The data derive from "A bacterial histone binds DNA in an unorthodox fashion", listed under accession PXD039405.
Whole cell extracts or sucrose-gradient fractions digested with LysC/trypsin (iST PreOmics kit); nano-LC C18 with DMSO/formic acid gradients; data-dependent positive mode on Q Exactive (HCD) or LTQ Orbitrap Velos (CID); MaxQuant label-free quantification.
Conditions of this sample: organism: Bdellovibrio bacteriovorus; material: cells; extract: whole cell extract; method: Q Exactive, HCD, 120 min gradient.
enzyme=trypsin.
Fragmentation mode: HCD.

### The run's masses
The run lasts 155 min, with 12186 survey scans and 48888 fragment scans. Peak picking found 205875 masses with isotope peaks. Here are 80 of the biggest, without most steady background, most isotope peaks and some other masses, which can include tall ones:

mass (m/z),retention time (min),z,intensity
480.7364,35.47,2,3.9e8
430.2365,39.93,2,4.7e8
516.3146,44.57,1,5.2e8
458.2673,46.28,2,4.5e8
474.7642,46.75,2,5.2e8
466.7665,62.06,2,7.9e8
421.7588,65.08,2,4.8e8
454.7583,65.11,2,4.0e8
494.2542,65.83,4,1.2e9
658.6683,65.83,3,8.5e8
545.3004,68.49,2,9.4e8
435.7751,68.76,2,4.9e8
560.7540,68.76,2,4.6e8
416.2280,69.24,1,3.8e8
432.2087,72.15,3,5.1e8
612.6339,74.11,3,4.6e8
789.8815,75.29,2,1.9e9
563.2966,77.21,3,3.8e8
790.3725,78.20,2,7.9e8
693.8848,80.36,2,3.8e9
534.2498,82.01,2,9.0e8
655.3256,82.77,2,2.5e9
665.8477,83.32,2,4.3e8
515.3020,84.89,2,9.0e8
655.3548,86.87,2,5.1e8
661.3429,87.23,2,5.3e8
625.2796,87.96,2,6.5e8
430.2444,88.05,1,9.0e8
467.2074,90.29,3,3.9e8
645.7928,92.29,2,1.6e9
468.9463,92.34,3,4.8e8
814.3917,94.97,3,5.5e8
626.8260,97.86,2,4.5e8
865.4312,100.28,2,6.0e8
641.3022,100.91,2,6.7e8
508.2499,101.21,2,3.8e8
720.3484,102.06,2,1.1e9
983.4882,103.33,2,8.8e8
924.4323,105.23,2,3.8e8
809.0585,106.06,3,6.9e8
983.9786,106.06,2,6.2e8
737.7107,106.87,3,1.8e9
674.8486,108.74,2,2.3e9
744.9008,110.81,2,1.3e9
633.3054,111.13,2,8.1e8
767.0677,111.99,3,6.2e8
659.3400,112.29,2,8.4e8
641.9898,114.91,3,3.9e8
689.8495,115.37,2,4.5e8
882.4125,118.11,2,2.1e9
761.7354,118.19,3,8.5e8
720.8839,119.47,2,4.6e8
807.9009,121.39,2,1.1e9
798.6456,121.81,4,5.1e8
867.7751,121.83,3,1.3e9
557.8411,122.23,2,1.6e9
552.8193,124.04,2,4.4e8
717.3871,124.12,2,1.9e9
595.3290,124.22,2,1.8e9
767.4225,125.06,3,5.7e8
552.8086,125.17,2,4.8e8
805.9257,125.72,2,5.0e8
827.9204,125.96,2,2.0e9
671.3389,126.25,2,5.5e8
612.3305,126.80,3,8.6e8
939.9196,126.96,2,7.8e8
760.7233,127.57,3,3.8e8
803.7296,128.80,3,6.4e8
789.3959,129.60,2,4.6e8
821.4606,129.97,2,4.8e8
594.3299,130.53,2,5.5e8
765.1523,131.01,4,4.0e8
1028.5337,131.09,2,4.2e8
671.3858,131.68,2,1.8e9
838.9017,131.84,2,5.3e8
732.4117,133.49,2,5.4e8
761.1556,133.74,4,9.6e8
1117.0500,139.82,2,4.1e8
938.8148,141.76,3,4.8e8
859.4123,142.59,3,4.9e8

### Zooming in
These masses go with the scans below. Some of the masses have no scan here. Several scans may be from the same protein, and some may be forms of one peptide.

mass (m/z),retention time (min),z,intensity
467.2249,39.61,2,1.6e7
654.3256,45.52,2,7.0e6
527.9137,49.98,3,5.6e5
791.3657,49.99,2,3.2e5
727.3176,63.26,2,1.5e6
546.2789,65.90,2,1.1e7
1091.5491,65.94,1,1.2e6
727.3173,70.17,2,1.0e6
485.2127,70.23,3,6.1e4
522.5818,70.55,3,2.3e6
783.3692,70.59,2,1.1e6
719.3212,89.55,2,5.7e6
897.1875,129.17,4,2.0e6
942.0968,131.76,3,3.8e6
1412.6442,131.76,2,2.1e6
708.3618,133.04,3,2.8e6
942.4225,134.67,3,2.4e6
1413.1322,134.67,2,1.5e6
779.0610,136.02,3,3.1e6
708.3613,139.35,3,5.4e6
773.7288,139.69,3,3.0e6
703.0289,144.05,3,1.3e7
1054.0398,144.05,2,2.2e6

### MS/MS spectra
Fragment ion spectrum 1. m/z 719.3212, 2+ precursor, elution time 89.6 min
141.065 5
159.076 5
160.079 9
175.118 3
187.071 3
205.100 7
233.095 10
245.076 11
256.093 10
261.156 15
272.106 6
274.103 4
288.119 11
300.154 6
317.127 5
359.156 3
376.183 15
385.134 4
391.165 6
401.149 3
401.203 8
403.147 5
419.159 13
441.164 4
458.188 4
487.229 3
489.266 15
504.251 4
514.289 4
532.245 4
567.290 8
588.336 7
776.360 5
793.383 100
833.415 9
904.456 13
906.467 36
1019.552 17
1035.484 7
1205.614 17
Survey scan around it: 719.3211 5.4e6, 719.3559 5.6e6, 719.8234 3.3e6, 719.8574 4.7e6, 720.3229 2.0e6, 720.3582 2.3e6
Fragment assignments: 261.156 -> y2, 376.183 -> y3, 489.266 -> y4, 588.336 -> y5, 833.415 -> y7, 904.456 -> y8, 159.076 -> b2, 274.103 -> b3, 403.147 -> b4, 359.156 -> y3-NH3, 141.065 -> b2-H2O, 256.093 -> b3-H2O, 385.134 -> b4-H2O, 317.127 -> int(MAN)
Peptide candidates:
#1 GTDEMANMVIDNK (prob. 99%)
Protein: NADH-quinone oxidoreductase subunit C/D (nuoC, Q6MIR5)

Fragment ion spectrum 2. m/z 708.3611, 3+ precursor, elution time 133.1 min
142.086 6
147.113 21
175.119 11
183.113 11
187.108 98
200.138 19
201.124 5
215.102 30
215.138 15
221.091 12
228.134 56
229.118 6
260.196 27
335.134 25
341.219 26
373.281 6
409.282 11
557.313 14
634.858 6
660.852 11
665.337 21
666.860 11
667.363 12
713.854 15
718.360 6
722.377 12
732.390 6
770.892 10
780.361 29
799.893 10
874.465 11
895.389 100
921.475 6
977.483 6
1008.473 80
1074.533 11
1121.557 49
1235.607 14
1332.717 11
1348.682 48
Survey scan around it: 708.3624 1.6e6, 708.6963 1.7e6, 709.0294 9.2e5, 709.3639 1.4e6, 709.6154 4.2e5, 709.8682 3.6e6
Fragment assignments: 147.113 -> y1, 260.196 -> y2, 373.281 -> y3, 1332.717 -> y11, 666.860 -> y11++, 215.102 -> b2, 634.858 -> y11-CH4SO++, 722.377 -> y12-H2O++, 187.108 -> a2, 335.134 -> int(YGN), 667.363 -> y11++ 13C
Peptide candidates:
#1 DVYGNIEGLM[Oxidation]NHFMLIIK (prob. 55%)
#2 DVYGNIEGLMNHFM[Oxidation]LIIK (prob. 35%)
The doubt is over which residue is modified.
Protein: NADH-quinone oxidoreductase subunit C/D (nuoC, Q6MIR5)

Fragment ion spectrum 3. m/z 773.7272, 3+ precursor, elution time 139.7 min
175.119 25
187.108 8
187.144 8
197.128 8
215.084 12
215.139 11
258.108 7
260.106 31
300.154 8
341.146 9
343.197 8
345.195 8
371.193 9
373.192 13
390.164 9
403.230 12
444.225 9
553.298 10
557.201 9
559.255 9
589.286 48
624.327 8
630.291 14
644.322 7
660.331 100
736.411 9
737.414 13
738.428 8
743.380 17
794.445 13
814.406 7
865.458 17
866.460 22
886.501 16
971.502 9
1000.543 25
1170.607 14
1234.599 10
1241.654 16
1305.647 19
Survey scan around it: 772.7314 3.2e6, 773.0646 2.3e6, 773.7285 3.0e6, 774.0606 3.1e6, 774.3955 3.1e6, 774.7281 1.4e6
Fragment assignments: 175.119 -> y1, 403.230 -> y3, 660.331 -> y6, 886.501 -> y8, 1000.543 -> y9, 1234.599 -> y11, 1305.647 -> y12, 260.106 -> b3, 373.192 -> b4, 444.225 -> b5, 559.255 -> b6, 630.291 -> b7, 743.380 -> b8, 814.406 -> b9, 1170.607 -> y11-CH4SO, 1241.654 -> y12-CH4SO, 644.322 -> y12-H2O++, 345.195 -> a4, 258.108 -> int(ADA), 300.154 -> int(LAD), 343.197 -> int(ATVA), 371.193 -> int(LADA)
Peptide candidates:
#1 GAMLADAIATVASM[Oxidation]NLIAGELDR (prob. 99%)
Protein: NADH-quinone oxidoreductase subunit C/D (nuoC, Q6MIR5)

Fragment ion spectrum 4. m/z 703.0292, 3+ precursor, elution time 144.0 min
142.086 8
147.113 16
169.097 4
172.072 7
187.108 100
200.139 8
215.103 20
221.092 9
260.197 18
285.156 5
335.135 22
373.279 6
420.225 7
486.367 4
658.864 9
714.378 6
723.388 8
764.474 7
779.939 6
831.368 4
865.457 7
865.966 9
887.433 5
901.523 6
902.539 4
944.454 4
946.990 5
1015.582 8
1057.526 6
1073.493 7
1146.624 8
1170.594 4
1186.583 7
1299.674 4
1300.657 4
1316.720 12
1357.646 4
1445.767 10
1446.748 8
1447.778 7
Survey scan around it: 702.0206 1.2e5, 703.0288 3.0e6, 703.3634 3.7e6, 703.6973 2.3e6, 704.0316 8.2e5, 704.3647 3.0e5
Fragment assignments: 147.113 -> y1, 260.197 -> y2, 373.279 -> y3, 486.367 -> y4, 764.474 -> y6, 901.523 -> y7, 1015.582 -> y8, 1146.624 -> y9, 1316.720 -> y11, 658.864 -> y11++, 1445.767 -> y12, 723.388 -> y12++, 779.939 -> y13++, 865.457 -> y15++, 946.990 -> y16++, 215.103 -> b2, 1299.674 -> y11-NH3, 714.378 -> y12-H2O++, 187.108 -> a2, 172.072 -> int(GN), 221.092 -> int(YG), 285.156 -> int(GNI), 335.135 -> int(YGN), 865.966 -> y15++ 13C
Peptide candidates:
#1 DVYGNIEGLMNHFMLIIK (prob. 99%)
Protein: NADH-quinone oxidoreductase subunit C/D (nuoC, Q6MIR5)

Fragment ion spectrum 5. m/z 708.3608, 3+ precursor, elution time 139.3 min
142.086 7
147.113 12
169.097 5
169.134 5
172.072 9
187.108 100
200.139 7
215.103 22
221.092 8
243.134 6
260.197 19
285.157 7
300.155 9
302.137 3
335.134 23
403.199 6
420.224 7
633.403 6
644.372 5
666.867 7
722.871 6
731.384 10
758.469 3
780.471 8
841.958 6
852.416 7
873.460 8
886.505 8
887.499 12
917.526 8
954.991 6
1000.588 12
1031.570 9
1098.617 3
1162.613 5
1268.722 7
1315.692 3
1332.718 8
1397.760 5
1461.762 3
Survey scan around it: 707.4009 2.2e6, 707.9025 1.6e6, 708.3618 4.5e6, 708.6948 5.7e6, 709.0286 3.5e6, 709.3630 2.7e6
Compared with scan 4, this peptide measures about 15.99 Da heavier. The peaks in common include that scan's b2, y1 and y2. Moved by the same mass: that scan's y6 to 780.471, y7 to 917.526, y8 to 1031.570, y9 to 1162.613, y11 to 1332.718.
Fragment assignments: 147.113 -> y1, 260.197 -> y2, 633.403 -> y5, 780.471 -> y6, 917.526 -> y7, 1031.570 -> y8, 1162.613 -> y9, 1332.718 -> y11, 666.867 -> y11++, 1461.762 -> y12, 731.384 -> y12++, 873.460 -> y15++, 954.991 -> y16++, 215.103 -> b2, 1098.617 -> y9-CH4SO, 1268.722 -> y11-CH4SO, 1315.692 -> y11-NH3, 1397.760 -> y12-CH4SO, 722.871 -> y12-NH3++, 187.108 -> a2, 172.072 -> int(GN), 221.092 -> int(YG), 243.134 -> int(IE), 285.157 -> int(GNI), 300.155 -> int(IEG), 335.134 -> int(YGN)
Peptide candidates:
#1 DVYGNIEGLMNHFM[Oxidation]LIIK (prob. 99%)
Protein: NADH-quinone oxidoreductase subunit C/D (nuoC, Q6MIR5)

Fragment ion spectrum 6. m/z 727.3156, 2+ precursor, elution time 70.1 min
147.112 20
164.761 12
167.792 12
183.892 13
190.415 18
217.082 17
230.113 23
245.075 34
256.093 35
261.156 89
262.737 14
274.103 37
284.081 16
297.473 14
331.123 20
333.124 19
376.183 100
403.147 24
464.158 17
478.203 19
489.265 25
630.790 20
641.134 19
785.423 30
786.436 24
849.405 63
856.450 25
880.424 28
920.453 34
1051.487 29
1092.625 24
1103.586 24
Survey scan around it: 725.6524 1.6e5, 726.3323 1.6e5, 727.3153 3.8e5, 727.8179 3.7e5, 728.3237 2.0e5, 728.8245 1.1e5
Against scan 1, this peptide measures about 15.99 Da heavier. Shared peaks include that scan's b3, b4, y2, y3 and y4. Moved by the same mass: scan 1's y7 to 849.405, y8 to 920.453.
Fragment assignments: 147.112 -> y1, 261.156 -> y2, 376.183 -> y3, 489.265 -> y4, 849.405 -> y7, 920.453 -> y8, 1051.487 -> y9, 274.103 -> b3, 403.147 -> b4, 856.450 -> y8-CH4SO, 256.093 -> b3-H2O, 217.082 -> int(TD), 245.075 -> int(DE), 333.124 -> int(ANM[Oxidation])
Peptide candidates:
#1 GTDEMANM[Oxidation]VIDNK (prob. 99%)
Protein: NADH-quinone oxidoreductase subunit C/D (nuoC, Q6MIR5)

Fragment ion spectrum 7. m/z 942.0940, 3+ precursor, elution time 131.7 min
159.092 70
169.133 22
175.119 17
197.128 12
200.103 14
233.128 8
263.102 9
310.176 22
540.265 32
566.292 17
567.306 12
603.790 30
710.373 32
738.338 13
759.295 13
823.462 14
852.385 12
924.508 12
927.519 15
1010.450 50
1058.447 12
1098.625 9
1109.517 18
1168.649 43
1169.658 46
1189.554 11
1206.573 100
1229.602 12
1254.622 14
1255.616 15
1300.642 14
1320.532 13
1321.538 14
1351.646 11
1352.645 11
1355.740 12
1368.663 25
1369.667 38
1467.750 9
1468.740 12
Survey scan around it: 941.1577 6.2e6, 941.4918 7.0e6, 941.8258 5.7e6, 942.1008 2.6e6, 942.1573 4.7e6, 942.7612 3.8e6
Fragment assignments: 175.119 -> y1, 566.292 -> y4, 738.338 -> y6, 852.385 -> y7, 1010.450 -> y9, 1109.517 -> y10, 1206.573 -> y11, 603.790 -> y11++, 200.103 -> b2, 1189.554 -> y11-NH3, 759.295 -> int(PYYGYD)
Peptide candidates:
#1 AQPYYGYDALDFDVPVGTNGDIYDR (prob. 90%)
Protein: NADH-quinone oxidoreductase subunit C/D (nuoC, Q6MIR5)

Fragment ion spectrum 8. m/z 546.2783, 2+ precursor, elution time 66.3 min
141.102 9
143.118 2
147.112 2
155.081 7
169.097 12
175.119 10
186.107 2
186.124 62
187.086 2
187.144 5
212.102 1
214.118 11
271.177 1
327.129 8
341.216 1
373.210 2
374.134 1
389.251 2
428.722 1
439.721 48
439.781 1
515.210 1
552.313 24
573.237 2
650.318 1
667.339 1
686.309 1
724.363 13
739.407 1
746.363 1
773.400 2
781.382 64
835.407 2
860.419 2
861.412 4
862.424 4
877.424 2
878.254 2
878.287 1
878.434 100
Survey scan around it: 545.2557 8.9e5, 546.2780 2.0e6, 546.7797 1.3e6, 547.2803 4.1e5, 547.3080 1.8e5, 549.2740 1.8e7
Fragment assignments: 175.119 -> y1, 389.251 -> y3, 552.313 -> y4, 667.339 -> y5, 724.363 -> y6, 781.382 -> y7, 878.434 -> y8, 439.721 -> y8++, 214.118 -> b2, 271.177 -> y2-NH3, 650.318 -> y5-NH3, 860.419 -> y8-H2O, 861.412 -> y8-NH3, 186.124 -> a2, 155.081 -> int(PG), 212.102 -> int(PGG), 327.129 -> int(PGGD), 862.424 -> y8-NH3 13C
Peptide candidates:
#1 NVPGGDYTIR (prob. 99%)
Protein: NADH-quinone oxidoreductase subunit C/D (nuoC, Q6MIR5)

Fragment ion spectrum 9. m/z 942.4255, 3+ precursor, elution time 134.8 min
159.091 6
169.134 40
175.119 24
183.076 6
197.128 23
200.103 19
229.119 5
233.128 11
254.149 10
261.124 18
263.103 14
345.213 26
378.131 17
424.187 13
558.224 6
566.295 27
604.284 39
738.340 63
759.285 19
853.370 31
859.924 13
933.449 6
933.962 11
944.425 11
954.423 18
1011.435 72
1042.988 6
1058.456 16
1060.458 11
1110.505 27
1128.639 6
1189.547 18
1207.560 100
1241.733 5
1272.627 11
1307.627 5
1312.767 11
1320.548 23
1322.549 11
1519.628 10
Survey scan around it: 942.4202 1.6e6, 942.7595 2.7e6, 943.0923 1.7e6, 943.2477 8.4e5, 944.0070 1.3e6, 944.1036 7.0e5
Compared with scan 7, the neutral mass is about 0.99 Da heavier. Recurring here: that scan's b2, y1, y4 and y6. Moved by the same mass, divided by the ion's charge: that scan's y7 to 853.370, y9 to 1011.435, y10 to 1110.505, y11 to 1207.560, y11++ to 604.284.
Fragment assignments: 175.119 -> y1, 566.295 -> y4, 738.340 -> y6, 853.370 -> y7, 954.423 -> y8, 1011.435 -> y9, 1110.505 -> y10, 1207.560 -> y11, 604.284 -> y11++, 200.103 -> b2, 1519.628 -> b13, 1189.547 -> y11-H2O, 183.076 -> b2-NH3, 169.134 -> int(VP-CO), 197.128 -> int(VP), 229.119 -> int(LD), 233.128 -> int(PY-CO), 254.149 -> int(PVG), 261.124 -> int(PY), 263.103 -> int(DF), 378.131 -> int(DFD), 424.187 -> int(PYY)
Peptide candidates:
#1 AQPYYGYDALDFDVPVGTN[Deamidated]GDIYDR (prob. 90%)
Protein: NADH-quinone oxidoreductase subunit C/D (nuoC, Q6MIR5)

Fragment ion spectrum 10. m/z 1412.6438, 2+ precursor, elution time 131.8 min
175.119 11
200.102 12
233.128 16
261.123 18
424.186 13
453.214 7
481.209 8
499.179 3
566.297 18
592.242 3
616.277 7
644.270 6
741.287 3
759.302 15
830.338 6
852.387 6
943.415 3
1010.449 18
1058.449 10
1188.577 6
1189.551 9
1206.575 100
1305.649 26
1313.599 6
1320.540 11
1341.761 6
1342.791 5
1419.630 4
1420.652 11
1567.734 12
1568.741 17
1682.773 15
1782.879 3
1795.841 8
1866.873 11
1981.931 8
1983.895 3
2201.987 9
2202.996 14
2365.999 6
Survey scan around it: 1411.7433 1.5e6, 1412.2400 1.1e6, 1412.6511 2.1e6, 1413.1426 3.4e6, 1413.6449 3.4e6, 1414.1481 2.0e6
Same neutral mass as scan 7, in a different charge state and at about the same time. The peaks in common include scan 7's b2, y1, y4, y7, y9 and y11.
Fragment assignments: 175.119 -> y1, 453.214 -> y3, 566.297 -> y4, 852.387 -> y7, 1010.449 -> y9, 1206.575 -> y11, 1305.649 -> y12, 1420.652 -> y13, 1567.734 -> y14, 1682.773 -> y15, 1795.841 -> y16, 1866.873 -> y17, 1981.931 -> y18, 2201.987 -> y20, 200.102 -> b2, 1188.577 -> y11-H2O, 1189.551 -> y11-NH3, 233.128 -> int(PY-CO), 261.123 -> int(PY), 424.186 -> int(PYY), 481.209 -> int(PYYG), 499.179 -> int(YGYD), 644.270 -> int(PYYGY), 759.302 -> int(PYYGYD), 1568.741 -> y14 13C, 2202.996 -> y20 13C
Peptide candidates:
#1 AQPYYGYDALDFDVPVGTNGDIYDR (prob. 99%)
Protein: NADH-quinone oxidoreductase subunit C/D (nuoC, Q6MIR5)

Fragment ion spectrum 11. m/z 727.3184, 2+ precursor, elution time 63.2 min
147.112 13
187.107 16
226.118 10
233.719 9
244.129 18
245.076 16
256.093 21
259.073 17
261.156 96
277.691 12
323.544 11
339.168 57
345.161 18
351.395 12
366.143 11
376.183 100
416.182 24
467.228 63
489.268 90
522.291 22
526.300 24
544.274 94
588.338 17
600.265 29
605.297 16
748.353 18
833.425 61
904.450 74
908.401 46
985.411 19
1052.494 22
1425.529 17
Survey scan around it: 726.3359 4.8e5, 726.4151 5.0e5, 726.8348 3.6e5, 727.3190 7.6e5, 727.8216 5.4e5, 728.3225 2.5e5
Same precursor as scan 6, but 7 min earlier. A modification may sit on another residue here, which would move the fragments between the two sites. The peaks in common include that scan's y1, y2, y3 and y4.
Fragment assignments: 147.112 -> y1, 261.156 -> y2, 376.183 -> y3, 489.268 -> y4, 588.338 -> y5, 833.425 -> y7, 904.450 -> y8, 244.129 -> y2-NH3, 256.093 -> b3-H2O, 245.076 -> int(DE), 345.161 -> int(NMV)
Peptide candidates:
#1 GTDEM[Oxidation]ANMVIDNK (prob. 99%)
Protein: NADH-quinone oxidoreductase subunit C/D (nuoC, Q6MIR5)

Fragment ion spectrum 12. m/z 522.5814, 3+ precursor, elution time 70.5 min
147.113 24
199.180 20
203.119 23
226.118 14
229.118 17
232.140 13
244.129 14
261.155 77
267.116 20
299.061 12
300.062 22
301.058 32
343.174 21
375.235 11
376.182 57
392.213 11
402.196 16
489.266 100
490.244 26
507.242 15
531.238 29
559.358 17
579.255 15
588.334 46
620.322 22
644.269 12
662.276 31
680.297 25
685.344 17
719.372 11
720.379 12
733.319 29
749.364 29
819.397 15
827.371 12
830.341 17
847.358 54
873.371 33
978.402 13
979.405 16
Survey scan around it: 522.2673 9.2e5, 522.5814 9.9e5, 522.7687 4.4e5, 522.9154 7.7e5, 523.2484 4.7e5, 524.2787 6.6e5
Against scan 1, the neutral mass is about 128.09 Da heavier. The peaks in common include scan 1's y2, y3, y4 and y5. Shifted by that mass: scan 1's b3 to 402.196 (b4 here), b4 to 531.238 (b5 here).
Fragment assignments: 147.113 -> y1, 261.155 -> y2, 376.182 -> y3, 489.266 -> y4, 588.334 -> y5, 719.372 -> y6, 402.196 -> b4, 531.238 -> b5, 662.276 -> b6, 733.319 -> b7, 847.358 -> b8, 978.402 -> b9, 244.129 -> y2-NH3, 644.269 -> b6-H2O, 830.341 -> b8-NH3, 229.118 -> int(ID), 979.405 -> b9 13C
Peptide candidates:
#1 KGTDEMANMVIDNK (prob. 99%)
Protein: NADH-quinone oxidoreductase subunit C/D (nuoC, Q6MIR5)

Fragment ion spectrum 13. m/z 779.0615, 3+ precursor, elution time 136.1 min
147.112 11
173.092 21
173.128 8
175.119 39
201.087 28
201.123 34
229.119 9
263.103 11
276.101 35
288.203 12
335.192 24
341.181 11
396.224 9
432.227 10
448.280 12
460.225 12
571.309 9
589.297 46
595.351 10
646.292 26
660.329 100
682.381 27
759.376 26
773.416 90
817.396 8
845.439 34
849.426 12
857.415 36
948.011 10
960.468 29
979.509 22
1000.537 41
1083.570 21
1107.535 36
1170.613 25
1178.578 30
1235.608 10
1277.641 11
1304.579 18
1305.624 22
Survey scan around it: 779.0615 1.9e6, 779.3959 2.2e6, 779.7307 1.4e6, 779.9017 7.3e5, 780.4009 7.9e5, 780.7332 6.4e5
Relative to scan 3, the neutral mass is about 16.00 Da heavier. Recurring here: that scan's y1, y6, y9 and y12. Moved by the same mass: scan 3's b3 to 276.101, b5 to 460.225, b7 to 646.292, b8 to 759.376.
Fragment assignments: 175.119 -> y1, 589.297 -> y5, 660.329 -> y6, 773.416 -> y7, 1000.537 -> y9, 1305.624 -> y12, 845.439 -> y16++, 276.101 -> b3, 460.225 -> b5, 646.292 -> b7, 759.376 -> b8, 1170.613 -> y11-CH4SO, 396.224 -> b5-CH4SO, 1083.570 -> b12-H2O, 432.227 -> a5, 173.092 -> int(AT), 173.128 -> int(TV-CO), 201.123 -> int(TV), 229.119 -> int(LD)
Peptide candidates:
#1 GAM[Oxidation]LADAIATVASM[Oxidation]NLIAGELDR (prob. 90%)
Protein: NADH-quinone oxidoreductase subunit C/D (nuoC, Q6MIR5)

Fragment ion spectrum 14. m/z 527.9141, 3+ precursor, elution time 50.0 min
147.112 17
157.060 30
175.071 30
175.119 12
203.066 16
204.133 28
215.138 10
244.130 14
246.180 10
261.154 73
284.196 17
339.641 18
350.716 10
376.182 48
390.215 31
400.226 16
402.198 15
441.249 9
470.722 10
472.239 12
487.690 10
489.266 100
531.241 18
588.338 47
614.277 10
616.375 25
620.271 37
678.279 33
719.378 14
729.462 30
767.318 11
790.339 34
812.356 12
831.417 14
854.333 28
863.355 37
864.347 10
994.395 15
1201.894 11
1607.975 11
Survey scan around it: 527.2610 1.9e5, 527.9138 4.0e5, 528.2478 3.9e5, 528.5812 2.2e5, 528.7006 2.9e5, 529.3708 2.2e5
Against scan 12, the neutral mass is about 16.00 Da heavier. The peaks in common include that scan's b4, b5, y1, y2, y3, y4, y5 and y6. Moved by the same mass: scan 12's b6 to 678.279, b8 to 863.355, b9 to 994.395.
Fragment assignments: 147.112 -> y1, 261.154 -> y2, 376.182 -> y3, 489.266 -> y4, 588.338 -> y5, 719.378 -> y6, 402.198 -> b4, 531.241 -> b5, 678.279 -> b6, 339.641 -> b6++, 863.355 -> b8, 994.395 -> b9, 244.130 -> y2-NH3, 472.239 -> y4-NH3, 614.277 -> b6-CH4SO
Peptide candidates:
#1 KGTDEM[Oxidation]ANMVIDNK (prob. 99%)
Protein: NADH-quinone oxidoreductase subunit C/D (nuoC, Q6MIR5)

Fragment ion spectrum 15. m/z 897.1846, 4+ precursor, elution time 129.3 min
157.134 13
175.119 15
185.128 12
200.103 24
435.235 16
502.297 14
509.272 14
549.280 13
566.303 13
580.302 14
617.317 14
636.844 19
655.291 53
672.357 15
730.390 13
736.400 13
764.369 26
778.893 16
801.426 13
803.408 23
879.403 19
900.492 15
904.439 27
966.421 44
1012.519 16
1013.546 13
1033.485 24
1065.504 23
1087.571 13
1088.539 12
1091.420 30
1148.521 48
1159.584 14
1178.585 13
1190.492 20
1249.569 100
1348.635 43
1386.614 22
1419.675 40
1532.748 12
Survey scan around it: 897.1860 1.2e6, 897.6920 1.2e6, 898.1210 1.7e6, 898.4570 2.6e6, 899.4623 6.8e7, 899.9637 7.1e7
Fragment assignments: 175.119 -> y1, 435.235 -> y3, 549.280 -> y4, 764.369 -> y7, 879.403 -> y8, 966.421 -> y9, 1065.504 -> y10, 1178.585 -> y11
Peptide candidates:
#1 GLRPPVGEVYDATEAAN[Deamidated]GELGFYLVSDGSANPYR (prob. 35%)
Protein: NADH-quinone oxidoreductase subunit C/D (nuoC, Q6MIR5), if the peptide is right

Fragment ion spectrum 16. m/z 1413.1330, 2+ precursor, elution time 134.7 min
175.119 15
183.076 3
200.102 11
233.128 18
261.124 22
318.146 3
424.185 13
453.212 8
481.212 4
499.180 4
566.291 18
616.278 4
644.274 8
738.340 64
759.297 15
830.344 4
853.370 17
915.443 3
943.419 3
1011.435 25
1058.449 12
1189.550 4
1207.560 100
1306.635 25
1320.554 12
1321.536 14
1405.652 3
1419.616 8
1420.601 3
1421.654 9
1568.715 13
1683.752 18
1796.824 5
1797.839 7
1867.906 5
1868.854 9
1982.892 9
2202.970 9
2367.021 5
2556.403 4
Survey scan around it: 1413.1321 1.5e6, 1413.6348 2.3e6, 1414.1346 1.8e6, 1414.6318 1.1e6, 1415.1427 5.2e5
Same neutral mass as scan 9, at another charge and at about the same time. The peaks in common include scan 9's b2, y1, y4, y6, y7, y9 and y11.
Fragment assignments: 175.119 -> y1, 453.212 -> y3, 566.291 -> y4, 738.340 -> y6, 853.370 -> y7, 1011.435 -> y9, 1207.560 -> y11, 1306.635 -> y12, 1421.654 -> y13, 1568.715 -> y14, 1683.752 -> y15, 1796.824 -> y16, 1982.892 -> y18, 2202.970 -> y20, 200.102 -> b2, 1189.550 -> y11-H2O, 183.076 -> b2-NH3, 233.128 -> int(PY-CO), 261.124 -> int(PY), 424.185 -> int(PYY), 499.180 -> int(YGYD), 644.274 -> int(PYYGY), 759.297 -> int(PYYGYD), 1797.839 -> y16 13C
Peptide candidates:
#1 AQPYYGYDALDFDVPVGTN[Deamidated]GDIYDR (prob. 99%)
Protein: NADH-quinone oxidoreductase subunit C/D (nuoC, Q6MIR5)

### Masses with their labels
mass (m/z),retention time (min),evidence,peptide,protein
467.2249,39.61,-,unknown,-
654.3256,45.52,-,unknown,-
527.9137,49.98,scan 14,KGTDEM[Oxidation]ANMVIDNK,nuoC
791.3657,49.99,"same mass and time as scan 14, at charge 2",KGTDEM[Oxidation]ANMVIDNK,nuoC
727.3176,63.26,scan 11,GTDEM[Oxidation]ANMVIDNK,nuoC
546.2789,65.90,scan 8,NVPGGDYTIR,nuoC
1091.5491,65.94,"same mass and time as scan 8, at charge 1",NVPGGDYTIR,nuoC
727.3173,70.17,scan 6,GTDEMANM[Oxidation]VIDNK,nuoC
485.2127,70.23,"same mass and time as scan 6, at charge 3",GTDEMANM[Oxidation]VIDNK,nuoC
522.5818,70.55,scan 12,KGTDEMANMVIDNK,nuoC
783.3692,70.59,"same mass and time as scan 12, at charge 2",KGTDEMANMVIDNK,nuoC
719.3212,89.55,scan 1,GTDEMANMVIDNK,nuoC
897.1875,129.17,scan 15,GLRPPVGEVYDATEAAN[Deamidated]GELGFYLVSDGSANPYR (only a guess),"nuoC, if the peptide is right"
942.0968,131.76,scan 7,AQPYYGYDALDFDVPVGTNGDIYDR,nuoC
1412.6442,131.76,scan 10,AQPYYGYDALDFDVPVGTNGDIYDR,nuoC
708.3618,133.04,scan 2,DVYGNIEGLM[Oxidation]NHFMLIIK (site uncertain),nuoC
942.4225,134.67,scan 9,AQPYYGYDALDFDVPVGTN[Deamidated]GDIYDR,nuoC
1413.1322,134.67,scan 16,AQPYYGYDALDFDVPVGTN[Deamidated]GDIYDR,nuoC
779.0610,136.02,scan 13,GAM[Oxidation]LADAIATVASM[Oxidation]NLIAGELDR,nuoC
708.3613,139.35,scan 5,DVYGNIEGLMNHFM[Oxidation]LIIK,nuoC
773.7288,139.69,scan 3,GAMLADAIATVASM[Oxidation]NLIAGELDR,nuoC
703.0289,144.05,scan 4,DVYGNIEGLMNHFMLIIK,nuoC
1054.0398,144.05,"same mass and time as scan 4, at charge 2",DVYGNIEGLMNHFMLIIK,nuoC

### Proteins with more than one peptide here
- Scans 1, 2, 3, 4, 5, 6, 7, 8, 9, 10, 11, 12, 13, 14 and 16: 6 peptides of NADH-quinone oxidoreductase subunit C/D (nuoC, Q6MIR5). These scans cover residues 350-363, 402-426, 447-456, 467-484 and 538-560 of its 560 residues. Scan 15 may belong here too.